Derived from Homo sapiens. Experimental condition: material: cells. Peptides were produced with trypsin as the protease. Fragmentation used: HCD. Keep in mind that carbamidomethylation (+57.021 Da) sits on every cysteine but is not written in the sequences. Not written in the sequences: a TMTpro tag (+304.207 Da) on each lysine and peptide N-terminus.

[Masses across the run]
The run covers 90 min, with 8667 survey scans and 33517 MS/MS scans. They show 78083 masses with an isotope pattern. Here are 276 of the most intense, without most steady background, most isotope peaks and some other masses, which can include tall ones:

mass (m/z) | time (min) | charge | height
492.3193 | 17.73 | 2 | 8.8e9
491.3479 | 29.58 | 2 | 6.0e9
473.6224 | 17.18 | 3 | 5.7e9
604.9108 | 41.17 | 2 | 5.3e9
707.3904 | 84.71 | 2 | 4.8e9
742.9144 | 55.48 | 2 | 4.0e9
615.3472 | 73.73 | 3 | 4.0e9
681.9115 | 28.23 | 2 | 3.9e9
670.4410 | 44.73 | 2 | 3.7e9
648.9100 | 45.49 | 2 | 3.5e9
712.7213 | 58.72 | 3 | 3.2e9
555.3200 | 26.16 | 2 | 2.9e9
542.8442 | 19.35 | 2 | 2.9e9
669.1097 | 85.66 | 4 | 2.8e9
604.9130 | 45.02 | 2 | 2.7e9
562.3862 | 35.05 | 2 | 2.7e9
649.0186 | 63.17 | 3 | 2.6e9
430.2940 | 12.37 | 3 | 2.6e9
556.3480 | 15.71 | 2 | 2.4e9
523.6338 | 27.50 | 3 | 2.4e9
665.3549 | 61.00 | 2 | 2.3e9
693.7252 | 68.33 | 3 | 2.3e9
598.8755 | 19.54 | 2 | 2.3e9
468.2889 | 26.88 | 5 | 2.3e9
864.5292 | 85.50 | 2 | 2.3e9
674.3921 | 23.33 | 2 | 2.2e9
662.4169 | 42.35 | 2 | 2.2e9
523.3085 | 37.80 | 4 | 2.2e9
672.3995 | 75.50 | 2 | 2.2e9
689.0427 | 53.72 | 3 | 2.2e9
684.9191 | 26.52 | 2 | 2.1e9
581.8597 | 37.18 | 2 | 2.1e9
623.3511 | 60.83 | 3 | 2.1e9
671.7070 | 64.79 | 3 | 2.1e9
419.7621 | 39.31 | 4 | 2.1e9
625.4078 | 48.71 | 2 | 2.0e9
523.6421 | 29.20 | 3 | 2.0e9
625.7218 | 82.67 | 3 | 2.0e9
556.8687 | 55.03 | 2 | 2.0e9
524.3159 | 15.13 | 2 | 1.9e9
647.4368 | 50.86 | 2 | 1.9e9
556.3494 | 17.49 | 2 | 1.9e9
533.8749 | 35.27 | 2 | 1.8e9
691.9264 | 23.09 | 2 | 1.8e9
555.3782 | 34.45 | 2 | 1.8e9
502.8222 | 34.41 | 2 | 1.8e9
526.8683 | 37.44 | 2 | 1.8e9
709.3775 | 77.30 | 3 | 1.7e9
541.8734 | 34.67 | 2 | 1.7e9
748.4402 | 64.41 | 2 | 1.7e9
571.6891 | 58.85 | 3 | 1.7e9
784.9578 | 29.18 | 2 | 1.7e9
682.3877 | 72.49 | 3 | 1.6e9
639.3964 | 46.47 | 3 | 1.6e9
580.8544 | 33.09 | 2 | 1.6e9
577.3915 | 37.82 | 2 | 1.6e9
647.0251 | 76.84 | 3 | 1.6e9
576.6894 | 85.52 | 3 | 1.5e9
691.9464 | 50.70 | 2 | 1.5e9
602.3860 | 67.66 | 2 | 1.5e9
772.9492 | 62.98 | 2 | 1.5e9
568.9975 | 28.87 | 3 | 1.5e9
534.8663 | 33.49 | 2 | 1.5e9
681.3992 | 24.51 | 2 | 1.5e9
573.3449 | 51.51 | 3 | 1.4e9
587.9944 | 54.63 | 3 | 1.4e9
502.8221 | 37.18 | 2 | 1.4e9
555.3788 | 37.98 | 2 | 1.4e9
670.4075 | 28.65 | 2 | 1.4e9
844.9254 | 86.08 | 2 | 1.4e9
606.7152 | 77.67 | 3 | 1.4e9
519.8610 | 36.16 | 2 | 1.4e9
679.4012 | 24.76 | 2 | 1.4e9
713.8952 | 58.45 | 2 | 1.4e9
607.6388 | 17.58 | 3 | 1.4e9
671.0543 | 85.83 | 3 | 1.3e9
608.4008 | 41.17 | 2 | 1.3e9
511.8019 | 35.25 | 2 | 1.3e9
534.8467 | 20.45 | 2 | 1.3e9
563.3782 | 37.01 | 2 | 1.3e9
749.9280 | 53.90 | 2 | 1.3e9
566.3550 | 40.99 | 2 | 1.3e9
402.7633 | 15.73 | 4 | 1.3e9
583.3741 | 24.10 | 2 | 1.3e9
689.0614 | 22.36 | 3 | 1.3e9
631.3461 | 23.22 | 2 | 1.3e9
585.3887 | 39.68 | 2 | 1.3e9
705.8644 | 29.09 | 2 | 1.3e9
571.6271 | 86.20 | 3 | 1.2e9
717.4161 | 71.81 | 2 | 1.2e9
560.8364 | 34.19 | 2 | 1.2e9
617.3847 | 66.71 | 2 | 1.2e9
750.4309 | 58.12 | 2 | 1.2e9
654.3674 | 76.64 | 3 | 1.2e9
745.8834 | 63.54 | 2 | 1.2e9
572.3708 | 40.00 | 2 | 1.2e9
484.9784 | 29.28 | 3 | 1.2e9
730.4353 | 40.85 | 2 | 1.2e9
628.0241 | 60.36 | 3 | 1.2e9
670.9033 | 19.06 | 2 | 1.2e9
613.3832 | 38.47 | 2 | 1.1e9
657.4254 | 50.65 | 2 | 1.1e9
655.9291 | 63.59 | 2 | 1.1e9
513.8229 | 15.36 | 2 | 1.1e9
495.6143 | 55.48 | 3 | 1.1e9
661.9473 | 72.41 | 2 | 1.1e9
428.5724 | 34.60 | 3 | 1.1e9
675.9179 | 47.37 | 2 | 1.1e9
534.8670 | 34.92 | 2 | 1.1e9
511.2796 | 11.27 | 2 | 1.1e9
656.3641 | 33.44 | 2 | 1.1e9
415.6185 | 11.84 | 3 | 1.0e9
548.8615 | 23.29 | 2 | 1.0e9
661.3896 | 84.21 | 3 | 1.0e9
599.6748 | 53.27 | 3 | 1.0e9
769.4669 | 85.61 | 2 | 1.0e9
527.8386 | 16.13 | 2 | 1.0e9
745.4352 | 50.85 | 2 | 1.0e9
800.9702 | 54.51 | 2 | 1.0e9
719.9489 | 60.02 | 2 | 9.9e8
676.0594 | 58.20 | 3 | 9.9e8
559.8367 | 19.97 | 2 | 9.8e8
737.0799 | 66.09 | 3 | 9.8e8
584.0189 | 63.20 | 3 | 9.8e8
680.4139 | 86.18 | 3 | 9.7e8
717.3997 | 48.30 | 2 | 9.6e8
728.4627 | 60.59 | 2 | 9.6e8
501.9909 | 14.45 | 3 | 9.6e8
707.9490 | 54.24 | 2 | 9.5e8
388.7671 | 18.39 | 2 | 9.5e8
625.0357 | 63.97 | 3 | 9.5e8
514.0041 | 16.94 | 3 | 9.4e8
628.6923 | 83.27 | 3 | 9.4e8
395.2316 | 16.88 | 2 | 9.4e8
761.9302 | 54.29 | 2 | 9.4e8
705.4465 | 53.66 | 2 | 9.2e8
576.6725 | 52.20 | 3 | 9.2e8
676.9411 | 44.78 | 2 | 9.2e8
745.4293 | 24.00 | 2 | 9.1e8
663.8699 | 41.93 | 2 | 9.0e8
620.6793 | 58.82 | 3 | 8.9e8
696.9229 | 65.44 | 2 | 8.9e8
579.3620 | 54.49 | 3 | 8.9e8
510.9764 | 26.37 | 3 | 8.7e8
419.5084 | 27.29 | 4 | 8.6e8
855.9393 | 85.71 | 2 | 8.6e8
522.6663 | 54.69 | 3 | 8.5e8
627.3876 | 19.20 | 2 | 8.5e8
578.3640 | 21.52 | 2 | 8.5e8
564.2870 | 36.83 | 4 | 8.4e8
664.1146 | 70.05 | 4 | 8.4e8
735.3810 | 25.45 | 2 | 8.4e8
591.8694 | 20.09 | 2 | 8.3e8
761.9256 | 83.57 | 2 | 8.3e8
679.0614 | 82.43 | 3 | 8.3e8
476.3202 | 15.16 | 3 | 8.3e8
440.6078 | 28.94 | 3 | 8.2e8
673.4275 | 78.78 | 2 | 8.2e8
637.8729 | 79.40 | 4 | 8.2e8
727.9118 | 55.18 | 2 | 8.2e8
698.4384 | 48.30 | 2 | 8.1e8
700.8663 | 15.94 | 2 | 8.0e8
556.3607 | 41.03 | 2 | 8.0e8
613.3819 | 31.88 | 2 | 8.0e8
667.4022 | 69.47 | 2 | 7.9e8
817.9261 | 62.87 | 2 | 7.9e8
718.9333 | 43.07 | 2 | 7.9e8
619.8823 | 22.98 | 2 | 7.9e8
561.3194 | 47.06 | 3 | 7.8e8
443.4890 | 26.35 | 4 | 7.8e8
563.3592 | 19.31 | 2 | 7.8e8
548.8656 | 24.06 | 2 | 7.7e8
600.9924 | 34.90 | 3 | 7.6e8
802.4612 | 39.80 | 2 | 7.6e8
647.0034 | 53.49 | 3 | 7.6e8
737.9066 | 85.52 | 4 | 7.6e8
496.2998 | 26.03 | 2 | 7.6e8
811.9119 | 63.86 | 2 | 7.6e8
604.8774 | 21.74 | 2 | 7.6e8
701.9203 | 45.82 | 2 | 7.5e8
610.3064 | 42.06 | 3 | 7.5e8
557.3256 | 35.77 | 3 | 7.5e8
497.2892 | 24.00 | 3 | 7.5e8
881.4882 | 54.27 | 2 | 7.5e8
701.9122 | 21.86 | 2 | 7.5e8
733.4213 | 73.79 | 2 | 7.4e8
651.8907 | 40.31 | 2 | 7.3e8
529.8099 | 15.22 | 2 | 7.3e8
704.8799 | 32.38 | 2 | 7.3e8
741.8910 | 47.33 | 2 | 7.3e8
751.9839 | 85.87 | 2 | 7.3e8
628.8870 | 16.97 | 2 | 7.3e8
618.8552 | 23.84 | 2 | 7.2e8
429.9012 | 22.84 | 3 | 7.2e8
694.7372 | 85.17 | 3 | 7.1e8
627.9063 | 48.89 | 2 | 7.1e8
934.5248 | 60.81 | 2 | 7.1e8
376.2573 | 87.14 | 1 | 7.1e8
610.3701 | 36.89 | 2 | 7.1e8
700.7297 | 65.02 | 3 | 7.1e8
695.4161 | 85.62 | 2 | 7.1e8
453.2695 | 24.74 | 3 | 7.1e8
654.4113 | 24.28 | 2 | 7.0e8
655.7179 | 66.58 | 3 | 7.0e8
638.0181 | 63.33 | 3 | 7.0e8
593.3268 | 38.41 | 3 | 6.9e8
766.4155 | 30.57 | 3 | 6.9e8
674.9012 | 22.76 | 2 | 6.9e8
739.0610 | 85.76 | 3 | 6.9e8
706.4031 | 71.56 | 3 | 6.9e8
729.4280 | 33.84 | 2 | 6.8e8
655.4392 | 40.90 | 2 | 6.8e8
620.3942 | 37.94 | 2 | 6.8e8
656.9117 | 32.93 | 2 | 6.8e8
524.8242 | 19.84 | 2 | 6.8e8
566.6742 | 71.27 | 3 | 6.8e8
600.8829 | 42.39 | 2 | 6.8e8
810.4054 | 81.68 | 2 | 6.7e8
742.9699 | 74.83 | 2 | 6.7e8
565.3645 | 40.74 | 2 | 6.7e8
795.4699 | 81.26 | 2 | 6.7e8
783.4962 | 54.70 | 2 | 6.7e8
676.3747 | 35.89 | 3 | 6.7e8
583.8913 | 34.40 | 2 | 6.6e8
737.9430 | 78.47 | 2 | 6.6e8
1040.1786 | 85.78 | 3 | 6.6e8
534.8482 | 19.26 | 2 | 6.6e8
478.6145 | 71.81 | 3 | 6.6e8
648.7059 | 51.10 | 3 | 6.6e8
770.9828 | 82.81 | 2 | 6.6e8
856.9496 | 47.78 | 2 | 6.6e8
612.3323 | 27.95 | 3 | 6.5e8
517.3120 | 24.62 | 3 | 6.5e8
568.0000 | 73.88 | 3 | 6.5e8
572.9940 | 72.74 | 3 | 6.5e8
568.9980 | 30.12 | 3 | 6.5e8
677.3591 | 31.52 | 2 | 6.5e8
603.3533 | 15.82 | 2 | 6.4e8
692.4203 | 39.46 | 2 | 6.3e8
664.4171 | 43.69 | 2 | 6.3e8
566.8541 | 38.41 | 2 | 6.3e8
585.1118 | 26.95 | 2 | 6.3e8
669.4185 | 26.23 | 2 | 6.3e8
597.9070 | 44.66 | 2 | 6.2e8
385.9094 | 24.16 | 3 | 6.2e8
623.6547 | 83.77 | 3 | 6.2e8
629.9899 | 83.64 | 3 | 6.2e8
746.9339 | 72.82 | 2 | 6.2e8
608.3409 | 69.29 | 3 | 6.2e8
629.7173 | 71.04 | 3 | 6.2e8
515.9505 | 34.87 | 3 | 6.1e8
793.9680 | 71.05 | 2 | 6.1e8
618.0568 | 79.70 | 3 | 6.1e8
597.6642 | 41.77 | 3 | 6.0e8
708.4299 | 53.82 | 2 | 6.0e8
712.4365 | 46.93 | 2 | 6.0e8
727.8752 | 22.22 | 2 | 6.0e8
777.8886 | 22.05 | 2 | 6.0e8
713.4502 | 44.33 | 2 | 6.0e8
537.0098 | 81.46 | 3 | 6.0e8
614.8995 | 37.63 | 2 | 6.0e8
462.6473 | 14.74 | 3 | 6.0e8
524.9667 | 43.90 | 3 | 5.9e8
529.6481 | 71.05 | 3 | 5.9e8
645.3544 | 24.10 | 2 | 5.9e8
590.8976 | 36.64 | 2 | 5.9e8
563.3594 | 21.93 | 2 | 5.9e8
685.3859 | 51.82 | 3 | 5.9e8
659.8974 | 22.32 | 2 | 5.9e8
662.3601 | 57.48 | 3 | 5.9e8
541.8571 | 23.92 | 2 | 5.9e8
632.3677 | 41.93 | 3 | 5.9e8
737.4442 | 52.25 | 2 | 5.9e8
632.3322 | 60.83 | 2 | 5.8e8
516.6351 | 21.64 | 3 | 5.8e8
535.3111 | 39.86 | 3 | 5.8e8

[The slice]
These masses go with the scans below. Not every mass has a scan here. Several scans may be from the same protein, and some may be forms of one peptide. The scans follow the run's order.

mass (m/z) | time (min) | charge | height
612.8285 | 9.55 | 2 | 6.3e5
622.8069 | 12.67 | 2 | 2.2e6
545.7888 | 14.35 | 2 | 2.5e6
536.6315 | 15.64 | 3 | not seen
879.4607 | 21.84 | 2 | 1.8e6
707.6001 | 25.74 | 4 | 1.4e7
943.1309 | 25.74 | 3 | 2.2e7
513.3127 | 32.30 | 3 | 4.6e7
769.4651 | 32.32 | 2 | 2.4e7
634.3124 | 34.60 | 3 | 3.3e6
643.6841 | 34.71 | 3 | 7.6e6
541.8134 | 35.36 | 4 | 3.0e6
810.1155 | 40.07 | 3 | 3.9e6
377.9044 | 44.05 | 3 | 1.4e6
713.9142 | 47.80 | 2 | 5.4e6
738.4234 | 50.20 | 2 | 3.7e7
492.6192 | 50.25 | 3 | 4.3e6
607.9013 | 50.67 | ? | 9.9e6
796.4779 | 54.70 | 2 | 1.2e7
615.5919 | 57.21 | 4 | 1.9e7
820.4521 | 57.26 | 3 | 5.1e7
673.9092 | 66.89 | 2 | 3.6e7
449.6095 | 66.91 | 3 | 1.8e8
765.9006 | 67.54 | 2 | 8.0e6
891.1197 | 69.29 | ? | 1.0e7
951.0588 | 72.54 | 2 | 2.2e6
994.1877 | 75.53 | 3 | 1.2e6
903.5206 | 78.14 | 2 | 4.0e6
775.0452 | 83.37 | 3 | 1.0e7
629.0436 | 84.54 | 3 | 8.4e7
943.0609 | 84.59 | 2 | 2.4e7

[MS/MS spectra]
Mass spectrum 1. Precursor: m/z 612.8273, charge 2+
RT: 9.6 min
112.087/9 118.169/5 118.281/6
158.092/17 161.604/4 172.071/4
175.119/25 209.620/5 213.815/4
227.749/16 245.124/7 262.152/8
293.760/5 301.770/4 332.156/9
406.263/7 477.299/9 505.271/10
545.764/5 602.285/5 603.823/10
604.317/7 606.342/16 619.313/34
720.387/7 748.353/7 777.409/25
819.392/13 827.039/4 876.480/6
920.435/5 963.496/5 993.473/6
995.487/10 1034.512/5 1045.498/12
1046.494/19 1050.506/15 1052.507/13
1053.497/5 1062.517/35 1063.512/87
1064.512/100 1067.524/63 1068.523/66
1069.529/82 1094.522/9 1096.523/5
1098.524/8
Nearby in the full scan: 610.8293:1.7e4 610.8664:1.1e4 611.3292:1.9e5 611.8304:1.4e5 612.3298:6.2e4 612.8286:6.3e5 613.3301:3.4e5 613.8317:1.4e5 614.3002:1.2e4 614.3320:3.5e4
Interpreted peaks: y1 +R (175.12), y2 +S (262.15), y5 +GVS (505.27), y6 +N (619.31), y7 +E (748.35), y8 +A (819.39), b1 +T (406.26), b2 +A (477.30), b3 +E (606.34), b4 +N (720.39), b5 +G (777.41), b6 +V (876.48), b7 +S (963.50), y1-NH3 (158.09), y2-NH3 (245.12), y3-NH3 (332.16), y6-NH3 (602.29), precursor-H2O++ (603.82), precursor-NH3++ (604.32), imm R-NH3 (112.09)
Match: TAENGVSSR
Match probability: 0.99
Protein: N-alpha-acetyltransferase 25, NatB auxiliary subunit (NAA25, Q14CX7)

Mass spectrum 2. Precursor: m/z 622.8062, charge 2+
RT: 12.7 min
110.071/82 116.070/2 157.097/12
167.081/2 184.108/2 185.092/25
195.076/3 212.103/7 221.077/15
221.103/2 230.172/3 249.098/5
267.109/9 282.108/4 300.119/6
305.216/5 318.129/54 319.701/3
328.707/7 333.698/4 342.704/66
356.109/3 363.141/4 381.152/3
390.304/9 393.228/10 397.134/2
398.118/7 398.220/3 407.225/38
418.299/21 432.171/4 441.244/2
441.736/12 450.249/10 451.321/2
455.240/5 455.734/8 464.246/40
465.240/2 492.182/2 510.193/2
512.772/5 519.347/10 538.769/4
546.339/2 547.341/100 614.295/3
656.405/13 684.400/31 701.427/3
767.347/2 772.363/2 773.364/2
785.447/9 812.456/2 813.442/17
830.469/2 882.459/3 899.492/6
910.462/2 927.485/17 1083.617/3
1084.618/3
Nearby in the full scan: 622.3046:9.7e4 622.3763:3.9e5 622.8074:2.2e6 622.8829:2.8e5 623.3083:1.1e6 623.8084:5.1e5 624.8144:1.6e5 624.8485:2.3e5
Interpreted peaks: y2 +SD (221.08), y3 +P (318.13), y4 +N (432.17), b1 +L (418.30), b2 +E (547.34), b3 +H (684.40), b4 +E (813.44), b4++ (407.23), b5 +N (927.49), b5++ (464.25), b6++ +P (512.77), y3-H2O (300.12), b4-H2O++ (398.22), b5-NH3 (910.46), b5-H2O++ (455.24), b5-NH3++ (455.73), a1 (390.30), a2 (519.35), a3 (656.41), a4 (785.45), a5 (899.49), precursor-NH3++ (614.30), int(PS-CO) (157.10), int(PS-H2O) (167.08), int(NP-CO) (184.11), int(PS) (185.09), int(NP) (212.10), int(EH-H2O) (249.10), int(EH) (267.11), int(HEN-H2O) (363.14), int(HEN) (381.15), int(EHEN) (510.19), imm H (110.07), cleaved tag (305.22)
Match: LEHENPSD
Match probability: 0.99
Protein: Presequence protease, mitochondrial (PITRM1, Q5JRX3)

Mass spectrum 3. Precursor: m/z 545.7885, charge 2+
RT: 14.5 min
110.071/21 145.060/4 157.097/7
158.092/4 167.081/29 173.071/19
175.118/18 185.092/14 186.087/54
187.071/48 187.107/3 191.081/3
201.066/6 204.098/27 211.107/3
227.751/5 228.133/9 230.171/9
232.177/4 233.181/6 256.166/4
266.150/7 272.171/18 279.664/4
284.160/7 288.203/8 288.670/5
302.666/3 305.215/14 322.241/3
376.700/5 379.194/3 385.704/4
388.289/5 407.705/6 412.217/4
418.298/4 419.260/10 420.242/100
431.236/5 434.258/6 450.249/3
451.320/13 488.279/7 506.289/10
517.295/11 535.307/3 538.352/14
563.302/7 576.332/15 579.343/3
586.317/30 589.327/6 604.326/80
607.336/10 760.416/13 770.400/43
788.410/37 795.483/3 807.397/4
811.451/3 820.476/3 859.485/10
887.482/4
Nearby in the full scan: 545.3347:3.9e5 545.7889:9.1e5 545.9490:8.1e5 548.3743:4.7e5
Interpreted peaks: y2 +QG (204.10), b1 +D (420.24), b2 +P (517.30), b3 +S (604.33), b5 +PS (788.41), b6 +V (887.48), y2-H2O (186.09), y2-NH3 (187.07), b3-H2O (586.32), b5-H2O (770.40), a3 (576.33), a5 (760.42), a6 (859.49), int(PS-CO) (157.10), int(PS-H2O) (167.08), int(PS) (185.09), int(SV) (187.11), int(VQ) (228.13), int(PSV-H2O) (266.15), int(PSV) (284.16), int(PSVQ) (412.22), cleaved tag (305.22)
Match: DPSPSVQG
Match probability: 0.95
Protein: Clustered mitochondria protein homolog (CLUH, O75153)

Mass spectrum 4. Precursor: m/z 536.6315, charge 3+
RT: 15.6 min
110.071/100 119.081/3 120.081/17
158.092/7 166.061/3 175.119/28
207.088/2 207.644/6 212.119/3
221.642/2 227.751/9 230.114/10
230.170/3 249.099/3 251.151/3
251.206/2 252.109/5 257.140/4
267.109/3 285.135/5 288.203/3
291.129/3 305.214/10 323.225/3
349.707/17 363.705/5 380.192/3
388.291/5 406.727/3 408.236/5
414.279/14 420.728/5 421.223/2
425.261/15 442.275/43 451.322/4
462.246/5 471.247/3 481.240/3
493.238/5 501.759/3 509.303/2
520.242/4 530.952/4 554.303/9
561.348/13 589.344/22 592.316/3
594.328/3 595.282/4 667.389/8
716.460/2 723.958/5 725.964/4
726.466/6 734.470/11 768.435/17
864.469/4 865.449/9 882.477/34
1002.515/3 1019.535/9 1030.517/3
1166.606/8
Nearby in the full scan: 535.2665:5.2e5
Interpreted peaks: y1 +R (175.12), y2 +L (288.20), y3 +H (425.26), y4 +E (554.30), y5 +L (667.39), y6 +T (768.44), y7 +N (882.48), y8 +H (1019.54), y9 +F (1166.61), b1 +H (442.28), b1++ (221.64), b2 +F (589.34), b3++ +H (363.71), b4++ +N (420.73), b5++ +T (471.25), b7++ +LE (592.32), y1-NH3 (158.09), y3-NH3 (408.24), y7-H2O (864.47), y7-NH3 (865.45), y8-NH3 (1002.52), y8-NH3++ (501.76), b5-H2O++ (462.25), a1 (414.28), a2 (561.35), precursor-NH3+++ (530.95), int(EH-H2O) (249.10), int(HL) (251.15), int(HN) (252.11), int(FH-CO) (257.14), int(EH) (267.11), int(FH) (285.14), int(LEH) (380.19), int(TLEH) (481.24), imm H (110.07), imm F (120.08), cleaved tag (305.21)
Match: HFHNTLEHLR
Match probability: 0.99
Protein: Vacuolar protein sorting-associated protein 35 (VPS35, Q96QK1)

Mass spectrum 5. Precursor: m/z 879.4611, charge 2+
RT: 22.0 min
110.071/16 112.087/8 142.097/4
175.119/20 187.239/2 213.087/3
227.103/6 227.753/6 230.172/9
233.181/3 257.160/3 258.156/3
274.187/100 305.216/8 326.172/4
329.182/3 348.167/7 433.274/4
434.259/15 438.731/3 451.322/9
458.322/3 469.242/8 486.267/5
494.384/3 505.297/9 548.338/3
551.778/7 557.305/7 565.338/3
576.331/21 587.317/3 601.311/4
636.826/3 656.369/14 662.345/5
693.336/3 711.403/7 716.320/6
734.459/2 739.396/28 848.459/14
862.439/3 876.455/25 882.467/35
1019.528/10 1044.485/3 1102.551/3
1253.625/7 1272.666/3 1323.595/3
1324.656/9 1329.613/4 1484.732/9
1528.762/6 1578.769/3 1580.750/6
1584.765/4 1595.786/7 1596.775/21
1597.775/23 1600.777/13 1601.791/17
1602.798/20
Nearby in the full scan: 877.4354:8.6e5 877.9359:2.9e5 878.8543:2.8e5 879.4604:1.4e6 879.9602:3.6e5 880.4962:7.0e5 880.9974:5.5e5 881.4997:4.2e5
Interpreted peaks: y1 +R (175.12), y2 +V (274.19), y4 +PD (486.27), y5 +A (557.31), y6 +V (656.37), y8 +PE (882.47), y9 +H (1019.53), y11 +AY (1253.63), y12 +A (1324.66), b1 +E (434.26), b2 +A (505.30), b3 +A (576.33), b4 +Y (739.40), b5 +H (876.46), b7 +PE (1102.55), b7++ (551.78), b8++ +V (601.31), b9 +A (1272.67), b9++ (636.83), b11 +PD (1484.73), y2-NH3 (257.16), y4-NH3 (469.24), a3 (548.34), a4 (711.40), a5 (848.46), int(PD) (213.09), int(PE) (227.10), int(PEV) (326.17), imm H (110.07), imm R-NH3 (112.09), cleaved tag (305.22)
Match: EAAYHPEVAPDVR
Match probability: 0.99
Protein: Talin-1 (TLN1, Q9Y490)

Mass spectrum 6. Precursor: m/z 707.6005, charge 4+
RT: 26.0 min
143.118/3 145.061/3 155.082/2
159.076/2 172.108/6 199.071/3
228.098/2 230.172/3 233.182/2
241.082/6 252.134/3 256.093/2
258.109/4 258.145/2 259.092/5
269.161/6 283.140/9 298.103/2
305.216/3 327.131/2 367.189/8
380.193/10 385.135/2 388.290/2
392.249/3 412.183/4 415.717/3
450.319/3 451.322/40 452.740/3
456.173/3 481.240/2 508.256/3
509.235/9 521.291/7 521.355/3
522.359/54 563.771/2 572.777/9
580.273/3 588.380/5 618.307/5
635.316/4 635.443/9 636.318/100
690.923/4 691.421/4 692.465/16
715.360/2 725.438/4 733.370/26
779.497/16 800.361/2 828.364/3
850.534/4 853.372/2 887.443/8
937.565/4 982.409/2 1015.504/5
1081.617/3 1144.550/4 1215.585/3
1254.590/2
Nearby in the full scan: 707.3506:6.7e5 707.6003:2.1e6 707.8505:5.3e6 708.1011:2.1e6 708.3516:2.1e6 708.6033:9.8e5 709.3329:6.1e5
Interpreted peaks: y1 +K (451.32), y2 +A (522.36), y3 +L (635.44), y4 +G (692.47), y5 +S (779.50), y6 +A (850.53), y7 +S (937.57), y9 +GS (1081.62), b1 +S (392.25), b2 +E (521.29), b3 +D (636.32), b4 +P (733.37), b6 +PG (887.44), b7 +Q (1015.50), b8 +E (1144.55), b9 +A (1215.59), b3-H2O (618.31), b4-H2O (715.36), b10-H2O (1254.59), int(GS) (145.06), int(PG) (155.08), int(SA) (159.08), int(EE-H2O) (241.08), int(PPG) (252.13), int(QE) (258.11), int(SGL) (258.15), int(EE) (259.09), int(PGQ) (283.14), int(PPGQ) (380.19), int(PGQE) (412.18), int(PPGQE) (509.24), int(PPGQEA) (580.27), cleaved tag (305.22)
Match: SEDPPGQEAGSEEEGSSASGLAK
Match probability: 0.99
Protein: Clustered mitochondria protein homolog (CLUH, O75153)

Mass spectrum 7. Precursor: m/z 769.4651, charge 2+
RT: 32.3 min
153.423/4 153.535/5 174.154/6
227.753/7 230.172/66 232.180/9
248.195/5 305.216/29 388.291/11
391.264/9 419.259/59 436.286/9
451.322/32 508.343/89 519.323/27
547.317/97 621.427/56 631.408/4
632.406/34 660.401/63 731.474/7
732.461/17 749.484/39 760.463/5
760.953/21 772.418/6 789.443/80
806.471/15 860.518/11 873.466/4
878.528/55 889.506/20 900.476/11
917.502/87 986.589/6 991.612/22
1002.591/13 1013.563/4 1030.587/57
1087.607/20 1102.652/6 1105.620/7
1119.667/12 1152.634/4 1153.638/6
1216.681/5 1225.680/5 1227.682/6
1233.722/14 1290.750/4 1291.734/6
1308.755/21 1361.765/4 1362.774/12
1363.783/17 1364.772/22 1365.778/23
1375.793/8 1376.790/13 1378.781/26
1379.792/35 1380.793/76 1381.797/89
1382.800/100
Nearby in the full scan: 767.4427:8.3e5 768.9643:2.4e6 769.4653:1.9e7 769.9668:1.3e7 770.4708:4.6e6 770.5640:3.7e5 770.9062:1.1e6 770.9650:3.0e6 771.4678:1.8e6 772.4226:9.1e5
Interpreted peaks: y1 +K (451.32), y2 +G (508.34), y3 +L (621.43), y4 +Q (749.48), y5 +E (878.53), y6 +I (991.61), y7 +Q (1119.67), b1 +N (419.26), b2 +Q (547.32), b3 +I (660.40), b4 +E (789.44), b5 +Q (917.50), b6 +L (1030.59), b7 +G (1087.61), y4-H2O (731.47), y4-NH3 (732.46), y5-H2O (860.52), y7-NH3 (1102.65), b4-NH3 (772.42), b5-NH3 (900.48), b6-NH3 (1013.56), a1 (391.26), a2 (519.32), a3 (632.41), a5 (889.51), a6 (1002.59), precursor-H2O++ (760.46), precursor-NH3++ (760.95), cleaved tag (305.22)
Match: NQIEQLGK
Match probability: 0.99
Protein: Alpha-aminoadipic semialdehyde synthase, mitochondrial (AASS, Q9UDR5)

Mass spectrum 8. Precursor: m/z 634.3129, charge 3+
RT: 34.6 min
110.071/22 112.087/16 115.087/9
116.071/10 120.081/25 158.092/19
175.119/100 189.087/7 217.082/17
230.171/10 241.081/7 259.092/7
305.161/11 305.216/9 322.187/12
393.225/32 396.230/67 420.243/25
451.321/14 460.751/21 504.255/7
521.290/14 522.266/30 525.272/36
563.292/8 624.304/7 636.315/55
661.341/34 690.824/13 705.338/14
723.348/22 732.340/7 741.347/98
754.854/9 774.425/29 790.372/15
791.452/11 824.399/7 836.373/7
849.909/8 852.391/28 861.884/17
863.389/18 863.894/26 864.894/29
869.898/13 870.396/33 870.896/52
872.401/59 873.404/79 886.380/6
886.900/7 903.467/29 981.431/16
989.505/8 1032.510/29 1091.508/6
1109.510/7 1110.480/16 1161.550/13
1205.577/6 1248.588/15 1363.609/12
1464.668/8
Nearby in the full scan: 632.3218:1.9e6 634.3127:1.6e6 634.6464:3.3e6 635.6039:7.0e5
Interpreted peaks: y1 +R (175.12), y2 +F (322.19), y3 +A (393.23), y4 +E (522.27), y6 +IR (791.45), y6++ (396.23), y7++ +E (460.75), y8++ +E (525.27), y11++ +DSE (690.82), y12++ +T (741.35), b1 +D (420.24), b2 +T (521.29), b3 +D (636.32), b4 +S (723.35), b5 +E (852.39), b6 +E (981.43), b7 +E (1110.48), b10++ +IRE (754.85), b11++ +A (790.37), y1-NH3 (158.09), y2-NH3 (305.16), y4-H2O (504.26), y5-NH3 (661.34), y6-NH3 (774.43), y7-NH3 (903.47), y8-NH3 (1032.51), y9-NH3 (1161.55), y10-NH3 (1248.59), y10-H2O++ (624.30), y11-NH3 (1363.61), y12-NH3 (1464.67), y12-H2O++ (732.34), b4-H2O (705.34), a5 (824.40), int(TD-CO) (189.09), int(TD) (217.08), int(EE-H2O) (241.08), int(EE) (259.09), imm R-NH3 (112.09), imm F (120.08), cleaved tag (305.22)
Match: DTDSEEEIREAFR
Match probability: 0.99
Protein: Calmodulin-1 (CALM1, P0DP23)

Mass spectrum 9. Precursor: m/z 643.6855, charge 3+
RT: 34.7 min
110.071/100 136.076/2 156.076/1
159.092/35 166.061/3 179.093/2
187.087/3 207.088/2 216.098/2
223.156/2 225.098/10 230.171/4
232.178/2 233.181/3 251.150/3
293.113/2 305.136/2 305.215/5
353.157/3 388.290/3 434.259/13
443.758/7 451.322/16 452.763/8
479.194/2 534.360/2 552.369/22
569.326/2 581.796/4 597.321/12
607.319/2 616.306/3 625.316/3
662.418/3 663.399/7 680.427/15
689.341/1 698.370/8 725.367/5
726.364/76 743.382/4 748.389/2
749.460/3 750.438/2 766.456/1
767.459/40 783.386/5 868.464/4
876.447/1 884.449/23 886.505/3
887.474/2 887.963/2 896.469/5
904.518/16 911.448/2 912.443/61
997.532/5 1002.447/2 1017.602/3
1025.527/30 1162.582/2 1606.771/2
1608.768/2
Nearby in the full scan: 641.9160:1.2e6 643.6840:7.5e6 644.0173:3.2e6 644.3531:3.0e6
Interpreted peaks: y1 +K (451.32), y2 +T (552.37), y3 +Q (680.43), y4 +S (767.46), y5 +H (904.52), y5++ (452.76), y6 +I (1017.60), b1 +E (434.26), b2 +Y (597.32), b3 +E (726.36), b4 +W (912.44), b5 +I (1025.53), b6 +H (1162.58), b6++ (581.80), b7++ +S (625.32), b8++ +Q (689.34), y2-H2O (534.36), y3-H2O (662.42), y3-NH3 (663.40), y4-NH3 (750.44), y5-H2O (886.51), y5-H2O++ (443.76), b7-H2O++ (616.31), a2 (569.33), a3 (698.37), a4 (884.45), a5 (997.53), int(HS-H2O) (207.09), int(SQ) (216.10), int(IH-CO) (223.16), int(HS) (225.10), int(IH) (251.15), int(YE) (293.11), int(HSQ) (353.16), int(YEW) (479.19), imm H (110.07), imm Y (136.08), imm W (159.09), cleaved tag (305.22)
Match: EYEWIHSQTK
Match probability: 0.99
Protein: Chromodomain-helicase-DNA-binding protein 2 (CHD2, O14647)

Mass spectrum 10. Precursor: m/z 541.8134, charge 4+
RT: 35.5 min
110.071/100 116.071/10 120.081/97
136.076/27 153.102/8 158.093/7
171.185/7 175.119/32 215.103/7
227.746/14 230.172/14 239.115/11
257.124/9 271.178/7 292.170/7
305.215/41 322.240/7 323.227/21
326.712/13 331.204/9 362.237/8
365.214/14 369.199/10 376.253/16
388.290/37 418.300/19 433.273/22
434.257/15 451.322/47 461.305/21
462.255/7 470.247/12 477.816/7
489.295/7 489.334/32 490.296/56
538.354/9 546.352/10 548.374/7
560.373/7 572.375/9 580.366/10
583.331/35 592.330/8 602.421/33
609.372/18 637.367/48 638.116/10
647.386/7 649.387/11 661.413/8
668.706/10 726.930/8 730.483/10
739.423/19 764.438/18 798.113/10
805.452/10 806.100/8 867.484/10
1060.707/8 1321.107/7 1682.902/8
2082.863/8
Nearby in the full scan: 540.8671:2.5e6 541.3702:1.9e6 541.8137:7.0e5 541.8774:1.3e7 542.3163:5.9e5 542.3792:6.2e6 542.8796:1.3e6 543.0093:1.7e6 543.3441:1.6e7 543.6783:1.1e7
Interpreted peaks: y1 +R (175.12), y3 +HG (369.20), y4 +T (470.25), y5 +L (583.33), y5++ (292.17), y7 +GV (739.42), y8 +Q (867.48), y11++ +PMK (764.44), b1 +Q (433.27), b2 +G (490.30), b3 +F (637.37), b6++ +PMK (649.39), y1-NH3 (158.09), a3 (609.37), int(TH) (239.12), imm H (110.07), imm F (120.08), cleaved tag (305.22)
Match: QGFPMKQGVLTHGR
Match probability: 0.99
Protein: Small ribosomal subunit protein eS6 (RPS6, P62753)

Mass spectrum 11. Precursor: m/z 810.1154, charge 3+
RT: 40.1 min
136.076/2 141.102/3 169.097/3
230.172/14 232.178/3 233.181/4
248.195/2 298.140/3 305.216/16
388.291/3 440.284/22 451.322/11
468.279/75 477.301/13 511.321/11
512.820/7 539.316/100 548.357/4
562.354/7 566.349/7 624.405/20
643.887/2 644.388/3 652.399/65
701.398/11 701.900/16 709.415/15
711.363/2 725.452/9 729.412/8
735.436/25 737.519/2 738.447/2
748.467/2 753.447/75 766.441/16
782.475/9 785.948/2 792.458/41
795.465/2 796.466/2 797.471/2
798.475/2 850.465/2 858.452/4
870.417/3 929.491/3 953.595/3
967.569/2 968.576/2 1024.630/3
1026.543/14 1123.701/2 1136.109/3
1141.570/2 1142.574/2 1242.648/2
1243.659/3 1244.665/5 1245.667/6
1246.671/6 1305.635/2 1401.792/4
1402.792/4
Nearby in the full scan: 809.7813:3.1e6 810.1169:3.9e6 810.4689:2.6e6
Interpreted peaks: y1 +K (451.32), y2 +D (566.35), y3 +Y (729.41), y4 +E (858.45), y5 +A (929.49), y6 +P (1026.54), y7 +D (1141.57), b1 +K (737.52), b3 +TD (953.60), b3++ (477.30), b4 +A (1024.63), b4++ (512.82), b5 +V (1123.70), b5++ (562.35), b6++ +Y (643.89), b7 +D (1401.79), b7++ (701.40), imm Y (136.08), cleaved tag (305.22), b6++ 13C (644.39), b7++ 13C (701.90), y7 13C (1142.57), b7 13C (1402.79)
Match: KTDAVYDPAEYDK picked at isotope +1
Match probability: 0.90
Protein: Alpha-aminoadipic semialdehyde synthase, mitochondrial (AASS, Q9UDR5)

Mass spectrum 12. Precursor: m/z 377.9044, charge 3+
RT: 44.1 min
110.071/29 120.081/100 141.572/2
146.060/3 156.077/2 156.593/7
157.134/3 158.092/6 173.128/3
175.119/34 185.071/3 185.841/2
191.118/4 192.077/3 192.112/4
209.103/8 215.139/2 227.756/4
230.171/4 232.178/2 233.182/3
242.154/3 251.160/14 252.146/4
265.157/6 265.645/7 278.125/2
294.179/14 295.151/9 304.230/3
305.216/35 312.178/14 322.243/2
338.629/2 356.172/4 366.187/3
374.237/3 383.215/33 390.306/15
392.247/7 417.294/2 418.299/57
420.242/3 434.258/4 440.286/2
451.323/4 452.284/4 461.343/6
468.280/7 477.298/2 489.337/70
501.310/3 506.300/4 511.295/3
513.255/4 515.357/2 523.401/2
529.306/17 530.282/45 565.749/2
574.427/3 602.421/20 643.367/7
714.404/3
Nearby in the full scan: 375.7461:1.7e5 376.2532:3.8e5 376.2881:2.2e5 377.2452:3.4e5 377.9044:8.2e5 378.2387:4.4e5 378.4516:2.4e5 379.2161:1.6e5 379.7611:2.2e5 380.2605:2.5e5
Interpreted peaks: y1 +R (175.12), y2 +H (312.18), y2++ (156.59), y3 +A (383.22), y3++ (192.11), y4 +F (530.28), y4++ (265.65), y5 +L (643.37), y6 +A (714.40), b1 +L (418.30), b2 +A (489.34), b3 +L (602.42), y1-NH3 (158.09), y2-NH3 (295.15), y3-NH3 (366.19), y4-NH3 (513.26), a1 (390.31), a2 (461.34), a3 (574.43), int(AH) (209.10), int(FAH) (356.17), imm H (110.07), imm F (120.08), cleaved tag (305.22)
Match: LALFAHR
Match probability: 0.99
Protein: Vacuolar protein sorting-associated protein 35 (VPS35, Q96QK1)

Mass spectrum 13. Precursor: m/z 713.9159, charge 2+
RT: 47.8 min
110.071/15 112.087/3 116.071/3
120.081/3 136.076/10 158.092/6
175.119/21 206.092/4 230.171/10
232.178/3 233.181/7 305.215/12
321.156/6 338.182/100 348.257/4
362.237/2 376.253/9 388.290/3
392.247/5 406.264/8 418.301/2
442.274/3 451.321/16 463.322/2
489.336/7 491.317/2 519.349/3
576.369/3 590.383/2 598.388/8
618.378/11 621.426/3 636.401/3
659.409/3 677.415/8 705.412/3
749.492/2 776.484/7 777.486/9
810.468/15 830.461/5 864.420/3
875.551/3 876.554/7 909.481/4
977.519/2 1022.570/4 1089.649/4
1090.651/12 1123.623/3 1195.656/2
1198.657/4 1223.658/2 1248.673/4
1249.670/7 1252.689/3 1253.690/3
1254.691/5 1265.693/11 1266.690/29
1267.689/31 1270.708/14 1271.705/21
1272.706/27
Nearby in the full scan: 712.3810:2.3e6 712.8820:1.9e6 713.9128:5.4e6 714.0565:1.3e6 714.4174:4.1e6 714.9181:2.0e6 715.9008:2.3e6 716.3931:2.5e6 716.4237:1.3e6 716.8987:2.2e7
Interpreted peaks: y1 +R (175.12), y2 +Y (338.18), b1 +T (406.26), b2 +L (519.35), b3 +G (576.37), b4 +T (677.42), b5 +V (776.48), b6 +V (875.55), b8 +VD (1089.65), y1-NH3 (158.09), y2-NH3 (321.16), b4-H2O (659.41), imm R-NH3 (112.09), imm Y (136.08), cleaved tag (305.22)
Match: TLGTVVVDYR
Match probability: 0.99
Protein: Clustered mitochondria protein homolog (CLUH, O75153)

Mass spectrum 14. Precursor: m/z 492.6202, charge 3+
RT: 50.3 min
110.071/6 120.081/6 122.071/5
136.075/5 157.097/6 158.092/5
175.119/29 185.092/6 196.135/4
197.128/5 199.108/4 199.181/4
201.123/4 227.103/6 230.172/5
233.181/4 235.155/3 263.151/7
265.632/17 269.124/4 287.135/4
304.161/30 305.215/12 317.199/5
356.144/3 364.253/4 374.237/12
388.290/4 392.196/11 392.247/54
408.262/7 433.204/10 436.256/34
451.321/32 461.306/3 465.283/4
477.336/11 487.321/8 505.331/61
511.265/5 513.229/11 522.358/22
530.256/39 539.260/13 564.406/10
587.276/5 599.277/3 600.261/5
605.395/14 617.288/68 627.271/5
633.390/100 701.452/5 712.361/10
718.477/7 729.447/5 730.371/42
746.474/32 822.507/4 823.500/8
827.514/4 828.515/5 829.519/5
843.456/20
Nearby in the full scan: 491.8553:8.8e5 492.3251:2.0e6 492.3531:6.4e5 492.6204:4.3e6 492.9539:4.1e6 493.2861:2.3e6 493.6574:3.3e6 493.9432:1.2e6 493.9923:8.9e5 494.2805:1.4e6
Interpreted peaks: y1 +R (175.12), y2 +E (304.16), y3 +E (433.20), y4 +P (530.26), y4++ (265.63), y5 +S (617.29), y6 +L (730.37), y7 +L (843.46), b1 +S (392.25), b2 +L (505.33), b3 +Q (633.39), b4 +L (746.47), y1-NH3 (158.09), y2-NH3 (287.14), y4-NH3 (513.23), y5-H2O (599.28), y5-NH3 (600.26), y6-H2O (712.36), b2-H2O (487.32), b4-NH3 (729.45), a1 (364.25), a2 (477.34), a3 (605.40), a4 (718.48), int(SP-CO) (157.10), int(SP) (185.09), int(PE-CO) (199.11), int(LS) (201.12), int(PE) (227.10), int(PEE) (356.14), cleaved tag (305.22)
Match: SLQLLSPEER
Match probability: 0.99
Protein: Adenylyltransferase and sulfurtransferase MOCS3 (MOCS3, O95396)

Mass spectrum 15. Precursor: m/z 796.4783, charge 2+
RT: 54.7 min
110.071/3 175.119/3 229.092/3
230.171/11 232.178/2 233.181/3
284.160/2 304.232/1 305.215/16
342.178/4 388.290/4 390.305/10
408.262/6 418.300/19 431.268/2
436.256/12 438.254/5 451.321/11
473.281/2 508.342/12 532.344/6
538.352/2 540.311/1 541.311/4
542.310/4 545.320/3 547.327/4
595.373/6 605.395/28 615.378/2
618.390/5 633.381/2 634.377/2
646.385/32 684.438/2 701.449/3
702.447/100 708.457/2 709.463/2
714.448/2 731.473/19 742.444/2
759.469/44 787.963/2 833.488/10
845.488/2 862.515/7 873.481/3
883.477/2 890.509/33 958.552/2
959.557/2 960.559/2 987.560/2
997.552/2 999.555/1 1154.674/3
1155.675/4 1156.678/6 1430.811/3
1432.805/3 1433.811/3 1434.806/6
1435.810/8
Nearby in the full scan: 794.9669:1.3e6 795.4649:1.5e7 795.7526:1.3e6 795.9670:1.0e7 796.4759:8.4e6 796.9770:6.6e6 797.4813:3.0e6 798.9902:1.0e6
Interpreted peaks: y1 +K (451.32), y2 +G (508.34), y3 +P (605.40), y4 +P (702.45), y5 +M (833.49), b1 +I (418.30), b2 +N (532.34), b3 +N (646.39), b4 +L (759.47), b5 +M (890.51), b6 +P (987.56), y4-H2O (684.44), b4-NH3 (742.44), b5-NH3 (873.48), a1 (390.31), a3 (618.39), a4 (731.47), a5 (862.52), precursor-NH3++ (787.96), int(NN) (229.09), int(NNL) (342.18), cleaved tag (305.22)
Match: INNLMPPGK
Match probability: 0.99
Protein: Arginine-hydroxylase NDUFAF5, mitochondrial (NDUFAF5, Q5TEU4)

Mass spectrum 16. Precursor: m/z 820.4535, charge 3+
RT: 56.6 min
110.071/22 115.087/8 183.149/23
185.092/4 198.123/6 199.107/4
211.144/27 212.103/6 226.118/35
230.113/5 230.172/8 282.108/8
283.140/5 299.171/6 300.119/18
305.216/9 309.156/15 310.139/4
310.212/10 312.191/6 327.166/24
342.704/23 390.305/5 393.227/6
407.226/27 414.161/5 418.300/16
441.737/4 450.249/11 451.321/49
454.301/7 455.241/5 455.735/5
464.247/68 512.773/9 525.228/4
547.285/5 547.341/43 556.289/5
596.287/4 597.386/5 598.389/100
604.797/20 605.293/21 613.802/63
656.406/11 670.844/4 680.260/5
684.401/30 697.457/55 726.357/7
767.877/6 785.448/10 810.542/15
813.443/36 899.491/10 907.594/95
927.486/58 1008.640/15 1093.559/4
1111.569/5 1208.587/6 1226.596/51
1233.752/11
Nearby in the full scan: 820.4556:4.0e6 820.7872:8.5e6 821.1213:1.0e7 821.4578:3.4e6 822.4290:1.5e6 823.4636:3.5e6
Compared with scan 2, the neutral mass is about 1214.74 Da heavier. The peaks in common include scan 2's b1, b2, b3, b4, b4++, b5, b5++ and b6++.
Interpreted peaks: y1 +K (451.32), y2 +F (598.39), y3 +V (697.46), y4 +L (810.54), y5 +P (907.59), y5++ (454.30), y6 +T (1008.64), y8 +PQ (1233.75), b1 +L (418.30), b2 +E (547.34), b3 +H (684.40), b3++ (342.70), b4 +E (813.44), b4++ (407.23), b5 +N (927.49), b5++ (464.25), b6++ +P (512.77), b7 +S (1111.57), b7++ (556.29), b8 +D (1226.60), b8++ (613.80), b10++ +PQ (726.36), b5-H2O++ (455.24), b5-NH3++ (455.74), b7-H2O (1093.56), b7-H2O++ (547.29), b8-H2O (1208.59), b8-H2O++ (604.80), b8-NH3++ (605.29), b11-H2O++ (767.88), a1 (390.31), a3 (656.41), a4 (785.45), a5 (899.49), int(PL-CO) (183.15), int(PS) (185.09), int(PQ-CO) (198.12), int(TP) (199.11), int(PL) (211.14), int(NP) (212.10), int(PQ) (226.12), int(QT) (230.11), int(PSD-H2O) (282.11), int(PSD) (300.12), int(PQT-H2O) (309.16), int(PLV) (310.21), int(TPL) (312.19), int(PQT) (327.17), int(NPSD) (414.16), int(PSDPQ) (525.23), imm H (110.07), cleaved tag (305.22)
Match: LEHENPSDPQTPLVFK
Match probability: 0.99
Protein: Presequence protease, mitochondrial (PITRM1, Q5JRX3)

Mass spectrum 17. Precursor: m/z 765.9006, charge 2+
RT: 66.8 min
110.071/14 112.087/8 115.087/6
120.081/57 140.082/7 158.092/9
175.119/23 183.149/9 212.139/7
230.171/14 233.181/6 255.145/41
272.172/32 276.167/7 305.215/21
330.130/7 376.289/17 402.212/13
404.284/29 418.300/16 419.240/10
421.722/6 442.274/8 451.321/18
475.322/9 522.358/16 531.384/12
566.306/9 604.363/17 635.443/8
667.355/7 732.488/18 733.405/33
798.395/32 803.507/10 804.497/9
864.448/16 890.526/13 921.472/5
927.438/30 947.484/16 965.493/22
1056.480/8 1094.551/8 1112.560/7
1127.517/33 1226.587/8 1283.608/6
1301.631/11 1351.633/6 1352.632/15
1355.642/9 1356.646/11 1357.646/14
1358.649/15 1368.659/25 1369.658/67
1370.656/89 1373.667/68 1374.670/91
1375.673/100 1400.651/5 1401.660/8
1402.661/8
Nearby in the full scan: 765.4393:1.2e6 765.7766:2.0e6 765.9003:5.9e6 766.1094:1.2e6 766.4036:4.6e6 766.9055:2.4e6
Interpreted peaks: y1 +R (175.12), y2 +P (272.17), y3 +F (419.24), y4 +F (566.31), y5 +T (667.36), y6 +M (798.40), y7 +E (927.44), y8 +E (1056.48), y9 +A (1127.52), b1 +V (404.28), b2 +A (475.32), b3 +E (604.36), b4 +E (733.41), b5 +M (864.45), b6 +T (965.49), b7 +F (1112.56), y1-NH3 (158.09), y2-NH3 (255.15), y3-NH3 (402.21), b6-H2O (947.48), b7-H2O (1094.55), a1 (376.29), int(AEE) (330.13), imm R-NH3 (112.09), imm F (120.08), cleaved tag (305.22)
Match: VAEEMTFFPR
Match probability: 0.99
Protein: Torsin-1B (TOR1B, O14657)

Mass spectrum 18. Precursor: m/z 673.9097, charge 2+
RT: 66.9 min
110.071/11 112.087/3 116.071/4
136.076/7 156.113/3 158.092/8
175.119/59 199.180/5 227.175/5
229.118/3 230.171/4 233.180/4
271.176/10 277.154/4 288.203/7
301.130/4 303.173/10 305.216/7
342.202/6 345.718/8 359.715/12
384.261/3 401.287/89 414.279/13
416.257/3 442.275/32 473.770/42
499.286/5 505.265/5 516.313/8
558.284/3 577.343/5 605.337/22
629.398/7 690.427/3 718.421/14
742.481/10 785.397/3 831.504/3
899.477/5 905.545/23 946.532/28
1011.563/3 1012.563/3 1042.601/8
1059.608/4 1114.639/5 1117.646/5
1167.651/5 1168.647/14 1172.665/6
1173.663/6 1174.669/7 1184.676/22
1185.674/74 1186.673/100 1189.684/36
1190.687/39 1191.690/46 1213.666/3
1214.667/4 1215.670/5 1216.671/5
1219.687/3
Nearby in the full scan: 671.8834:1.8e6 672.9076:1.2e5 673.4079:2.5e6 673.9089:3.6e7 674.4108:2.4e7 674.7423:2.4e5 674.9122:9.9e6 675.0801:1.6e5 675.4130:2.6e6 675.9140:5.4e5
Interpreted peaks: y1 +R (175.12), y2 +L (288.20), y3 +L (401.29), y4 +D (516.31), y5 +L (629.40), y6 +I (742.48), y7 +Y (905.55), b1 +H (442.28), b2 +Y (605.34), b3 +I (718.42), b4 +L (831.50), b4++ (416.26), b5 +D (946.53), b5++ (473.77), b6 +L (1059.61), y1-NH3 (158.09), y2-NH3 (271.18), y3-NH3 (384.26), y4-NH3 (499.29), a1 (414.28), a2 (577.34), a3 (690.43), int(IL-CO) (199.18), int(IL) (227.18), int(LD) (229.12), int(YI) (277.15), int(ILD) (342.20), int(YILD) (505.27), imm H (110.07), imm R-NH3 (112.09), imm Y (136.08), cleaved tag (305.22)
Match: HYILDLLR
Match probability: 0.99
Protein: Clustered mitochondria protein homolog (CLUH, O75153)

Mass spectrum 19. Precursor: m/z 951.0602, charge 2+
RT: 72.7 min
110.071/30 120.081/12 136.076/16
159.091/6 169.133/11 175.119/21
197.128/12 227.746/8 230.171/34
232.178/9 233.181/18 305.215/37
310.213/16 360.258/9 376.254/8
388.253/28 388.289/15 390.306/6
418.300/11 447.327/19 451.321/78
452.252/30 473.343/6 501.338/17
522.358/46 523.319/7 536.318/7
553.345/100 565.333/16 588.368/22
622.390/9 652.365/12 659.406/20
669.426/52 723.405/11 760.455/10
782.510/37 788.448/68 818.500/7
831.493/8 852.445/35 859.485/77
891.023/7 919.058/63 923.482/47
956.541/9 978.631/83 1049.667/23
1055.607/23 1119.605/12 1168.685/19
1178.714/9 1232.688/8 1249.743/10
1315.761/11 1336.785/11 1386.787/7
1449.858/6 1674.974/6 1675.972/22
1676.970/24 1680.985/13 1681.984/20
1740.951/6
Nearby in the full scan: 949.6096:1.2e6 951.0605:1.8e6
Interpreted peaks: y1 +K (451.32), y2 +A (522.36), y3 +F (669.43), y4 +L (782.51), y6 +PV (978.63), y7 +A (1049.67), y8 +E (1178.71), y9 +A (1249.74), y10 +S (1336.79), y11 +I (1449.86), b1 +M[Oxidation] (452.25), b2 +I (565.33), b3 +S (652.37), b4 +A (723.41), b5 +E (852.45), b6 +A (923.48), b8 +PV (1119.61), b9 +L (1232.69), b2-CH4SO (501.34), b3-CH4SO (588.37), b4-CH4SO (659.41), b5-CH4SO (788.45), b6-CH4SO (859.49), b7-CH4SO (956.54), b8-CH4SO (1055.61), b9-CH4SO (1168.69), b10-CH4SO (1315.76), b11-CH4SO (1386.79), precursor-CH4SO++ (919.06), int(PVL) (310.21), imm F (120.08), cleaved tag (305.22)
Match: M[Oxidation]ISAEAPVLFAK
Match probability: 0.99
Protein: Nuclear transcription factor Y subunit gamma (NFYC, Q13952)

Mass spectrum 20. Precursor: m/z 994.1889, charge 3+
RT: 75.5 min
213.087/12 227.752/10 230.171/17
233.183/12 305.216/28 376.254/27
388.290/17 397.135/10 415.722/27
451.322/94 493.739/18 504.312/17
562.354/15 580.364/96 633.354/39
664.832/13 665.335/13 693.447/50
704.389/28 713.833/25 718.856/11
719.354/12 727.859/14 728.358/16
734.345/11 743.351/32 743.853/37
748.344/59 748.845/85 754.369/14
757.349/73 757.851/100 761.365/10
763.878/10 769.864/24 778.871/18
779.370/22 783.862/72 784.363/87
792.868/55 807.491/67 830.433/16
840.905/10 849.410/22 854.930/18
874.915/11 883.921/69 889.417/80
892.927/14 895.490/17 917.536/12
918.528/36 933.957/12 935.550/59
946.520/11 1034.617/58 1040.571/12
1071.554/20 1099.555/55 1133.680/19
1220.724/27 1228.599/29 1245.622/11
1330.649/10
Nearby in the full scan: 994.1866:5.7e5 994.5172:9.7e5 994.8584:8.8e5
Interpreted peaks: no ion series assigned
Match: unidentified

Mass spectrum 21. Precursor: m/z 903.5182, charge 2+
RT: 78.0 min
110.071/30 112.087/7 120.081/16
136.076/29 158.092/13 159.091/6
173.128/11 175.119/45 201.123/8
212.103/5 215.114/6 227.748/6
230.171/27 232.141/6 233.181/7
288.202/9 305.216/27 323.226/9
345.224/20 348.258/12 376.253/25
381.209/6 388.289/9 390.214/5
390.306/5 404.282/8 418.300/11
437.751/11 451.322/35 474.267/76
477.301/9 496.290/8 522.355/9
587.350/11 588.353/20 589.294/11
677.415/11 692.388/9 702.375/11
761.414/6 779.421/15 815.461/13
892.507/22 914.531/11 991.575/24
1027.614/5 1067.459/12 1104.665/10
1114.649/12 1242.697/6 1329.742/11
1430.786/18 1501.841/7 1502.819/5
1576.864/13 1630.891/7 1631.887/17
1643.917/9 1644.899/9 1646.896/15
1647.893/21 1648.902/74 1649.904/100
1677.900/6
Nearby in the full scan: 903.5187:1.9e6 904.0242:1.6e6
Interpreted peaks: y1 +R (175.12), y2 +G (232.14), y3 +L (345.22), y4 +E (474.27), y5 +D (589.29), y6 +L (702.38), y7 +I (815.46), y8 +V (914.53), y9 +L (1027.61), y10 +S (1114.65), y11 +Q (1242.70), y12 +S (1329.74), y13 +T (1430.79), b1 +A (376.25), b2 +T (477.30), b4 +SQ (692.39), b5 +S (779.42), b6 +L (892.51), b7 +V (991.58), b8 +I (1104.67), y1-NH3 (158.09), y2-NH3 (215.11), b5-H2O (761.41), a1 (348.26), imm R-NH3 (112.09), cleaved tag (305.22)
Match: ATSQSLVILDELGR
Match probability: 0.99
Protein: DNA mismatch repair protein Msh3 (MSH3, P20585)

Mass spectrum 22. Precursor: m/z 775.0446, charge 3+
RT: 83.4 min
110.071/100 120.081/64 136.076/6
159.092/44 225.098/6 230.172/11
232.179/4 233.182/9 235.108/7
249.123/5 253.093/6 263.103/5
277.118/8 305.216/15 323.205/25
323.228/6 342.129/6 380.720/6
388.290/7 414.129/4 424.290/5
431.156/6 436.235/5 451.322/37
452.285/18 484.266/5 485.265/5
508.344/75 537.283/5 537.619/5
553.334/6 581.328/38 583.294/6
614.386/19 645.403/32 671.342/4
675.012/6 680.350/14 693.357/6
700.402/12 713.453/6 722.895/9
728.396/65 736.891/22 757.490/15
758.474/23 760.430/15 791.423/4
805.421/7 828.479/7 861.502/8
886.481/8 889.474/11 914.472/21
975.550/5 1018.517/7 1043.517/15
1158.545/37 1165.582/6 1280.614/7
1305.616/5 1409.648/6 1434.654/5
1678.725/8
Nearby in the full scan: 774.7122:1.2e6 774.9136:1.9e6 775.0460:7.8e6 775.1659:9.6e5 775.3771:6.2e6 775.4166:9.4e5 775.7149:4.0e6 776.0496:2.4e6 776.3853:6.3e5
Interpreted peaks: y1 +K (451.32), y2 +G (508.34), y3 +H (645.40), y3++ (323.21), y4 +D (760.43), y4++ (380.72), y5 +E (889.47), y6 +E (1018.52), y7 +F (1165.58), y7++ (583.29), y8 +D (1280.61), y9 +E (1409.65), b1 +F (452.29), b2 +E (581.33), b3 +F (728.40), b4 +W (914.47), b5 +E (1043.52), b6 +D (1158.55), b7 +F (1305.62), b8 +E (1434.65), b10 +ED (1678.73), y5-H2O++ (436.24), a1 (424.29), a2 (553.33), a3 (700.40), a4 (886.48), int(DH-CO) (225.10), int(DF-CO) (235.11), int(EF-CO) (249.12), int(DH) (253.09), int(DF) (263.10), int(EF) (277.12), int(WED) (431.16), imm H (110.07), imm F (120.08), imm W (159.09), cleaved tag (305.22)
Match: FEFWEDFEEDHGK
Match probability: 0.99
Protein: Chromodomain-helicase-DNA-binding protein 2 (CHD2, O14647)

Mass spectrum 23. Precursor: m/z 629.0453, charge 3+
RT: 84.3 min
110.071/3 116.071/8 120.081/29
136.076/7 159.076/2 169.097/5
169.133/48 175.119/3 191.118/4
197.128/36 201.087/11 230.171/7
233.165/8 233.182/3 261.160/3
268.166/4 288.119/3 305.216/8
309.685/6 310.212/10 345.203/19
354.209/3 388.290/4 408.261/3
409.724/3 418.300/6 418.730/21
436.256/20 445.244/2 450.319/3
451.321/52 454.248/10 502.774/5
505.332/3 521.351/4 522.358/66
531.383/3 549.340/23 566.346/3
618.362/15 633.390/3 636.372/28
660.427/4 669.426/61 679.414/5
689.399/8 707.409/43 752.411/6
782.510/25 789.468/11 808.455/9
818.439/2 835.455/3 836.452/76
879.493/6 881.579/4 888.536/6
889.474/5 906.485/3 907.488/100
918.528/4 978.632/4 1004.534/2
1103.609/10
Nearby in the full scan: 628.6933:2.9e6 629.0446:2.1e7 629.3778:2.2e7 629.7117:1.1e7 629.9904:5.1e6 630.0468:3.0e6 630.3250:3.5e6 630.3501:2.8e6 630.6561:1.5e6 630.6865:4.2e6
Compared with scan 19, this peptide measures about 15.99 Da lighter. Shared peaks include scan 19's y1, y2, y3, y4 and y6. Shifted by that mass: scan 19's b1 to 436.26, b2 to 549.34, b3 to 636.37, b4 to 707.41, b5 to 836.45.
Interpreted peaks: y1 +K (451.32), y2 +A (522.36), y3 +F (669.43), y4 +L (782.51), y5 +V (881.58), y6 +P (978.63), b1 +M (436.26), b2 +I (549.34), b3 +S (636.37), b4 +A (707.41), b5 +E (836.45), b6 +A (907.49), b7 +P (1004.53), b8 +V (1103.61), y2-NH3 (505.33), b3-H2O (618.36), b4-H2O (689.40), b5-H2O (818.44), b6-H2O (889.47), a1 (408.26), a4 (679.41), a5 (808.46), a6 (879.49), int(SA) (159.08), int(AP) (169.10), int(PV-CO) (169.13), int(PV) (197.13), int(AE) (201.09), int(LF-CO) (233.17), int(LF) (261.16), int(APV) (268.17), int(SAE) (288.12), int(PVL) (310.21), imm F (120.08), cleaved tag (305.22)
Match: MISAEAPVLFAK
Match probability: 0.99
Protein: Nuclear transcription factor Y subunit gamma (NFYC, Q13952)

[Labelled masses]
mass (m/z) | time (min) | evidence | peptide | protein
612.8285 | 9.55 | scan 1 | TAENGVSSR | NAA25
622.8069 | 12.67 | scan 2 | LEHENPSD | PITRM1
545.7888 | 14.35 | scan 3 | DPSPSVQG | CLUH
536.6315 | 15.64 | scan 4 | HFHNTLEHLR | VPS35
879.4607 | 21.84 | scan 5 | EAAYHPEVAPDVR | TLN1
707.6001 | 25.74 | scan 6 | SEDPPGQEAGSEEEGSSASGLAK | CLUH
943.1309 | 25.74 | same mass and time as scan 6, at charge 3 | SEDPPGQEAGSEEEGSSASGLAK | CLUH
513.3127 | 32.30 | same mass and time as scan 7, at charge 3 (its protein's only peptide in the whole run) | NQIEQLGK | AASS (rests on one peptide)
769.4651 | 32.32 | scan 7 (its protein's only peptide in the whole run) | NQIEQLGK | AASS (rests on one peptide)
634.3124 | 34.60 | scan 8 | DTDSEEEIREAFR | CALM1
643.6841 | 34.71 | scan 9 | EYEWIHSQTK | CHD2
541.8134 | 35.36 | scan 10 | QGFPMKQGVLTHGR | RPS6
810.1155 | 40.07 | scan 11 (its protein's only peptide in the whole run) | KTDAVYDPAEYDK picked at isotope +1 | AASS (rests on one peptide)
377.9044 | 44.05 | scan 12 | LALFAHR | VPS35
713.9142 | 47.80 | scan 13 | TLGTVVVDYR | CLUH
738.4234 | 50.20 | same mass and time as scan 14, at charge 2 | SLQLLSPEER | MOCS3
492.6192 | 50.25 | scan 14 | SLQLLSPEER | MOCS3
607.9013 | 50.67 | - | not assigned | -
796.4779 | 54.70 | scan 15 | INNLMPPGK | NDUFAF5
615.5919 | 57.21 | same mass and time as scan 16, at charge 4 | LEHENPSDPQTPLVFK | PITRM1
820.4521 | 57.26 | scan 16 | LEHENPSDPQTPLVFK | PITRM1
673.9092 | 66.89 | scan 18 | HYILDLLR | CLUH
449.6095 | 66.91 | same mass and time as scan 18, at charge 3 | HYILDLLR | CLUH
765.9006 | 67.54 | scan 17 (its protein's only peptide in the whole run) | VAEEMTFFPR | TOR1B (rests on one peptide)
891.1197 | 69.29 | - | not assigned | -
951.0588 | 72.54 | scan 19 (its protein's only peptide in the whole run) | M[Oxidation]ISAEAPVLFAK | NFYC (rests on one peptide)
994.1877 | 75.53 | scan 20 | not assigned | -
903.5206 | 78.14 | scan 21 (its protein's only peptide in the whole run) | ATSQSLVILDELGR | MSH3 (rests on one peptide)
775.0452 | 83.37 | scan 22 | FEFWEDFEEDHGK | CHD2
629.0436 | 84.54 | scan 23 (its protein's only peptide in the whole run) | MISAEAPVLFAK | NFYC (rests on one peptide)
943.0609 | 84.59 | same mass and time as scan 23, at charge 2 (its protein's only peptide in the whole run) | MISAEAPVLFAK | NFYC (rests on one peptide)

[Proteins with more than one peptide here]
- Scans 2 and 16: 2 peptides of Presequence protease, mitochondrial (PITRM1, Q5JRX3). These scans cover residues 184-199 of its 1037 residues.
- Scans 3, 6, 13 and 18: 4 peptides of Clustered mitochondria protein homolog (CLUH, O75153). These scans cover residues 469-478, 561-568, 654-676 and 1302-1309 of its 1309 residues.
- Scans 4 and 12: 2 peptides of Vacuolar protein sorting-associated protein 35 (VPS35, Q96QK1). These scans cover residues 306-312 and 769-778 of its 796 residues.
- Scans 7 and 11: 2 peptides of Alpha-aminoadipic semialdehyde synthase, mitochondrial (AASS, Q9UDR5). These scans cover residues 274-286 and 515-522 of its 926 residues.
- Scans 9 and 22: 2 peptides of Chromodomain-helicase-DNA-binding protein 2 (CHD2, O14647). These scans cover residues 576-585 and 668-680 of its 1828 residues.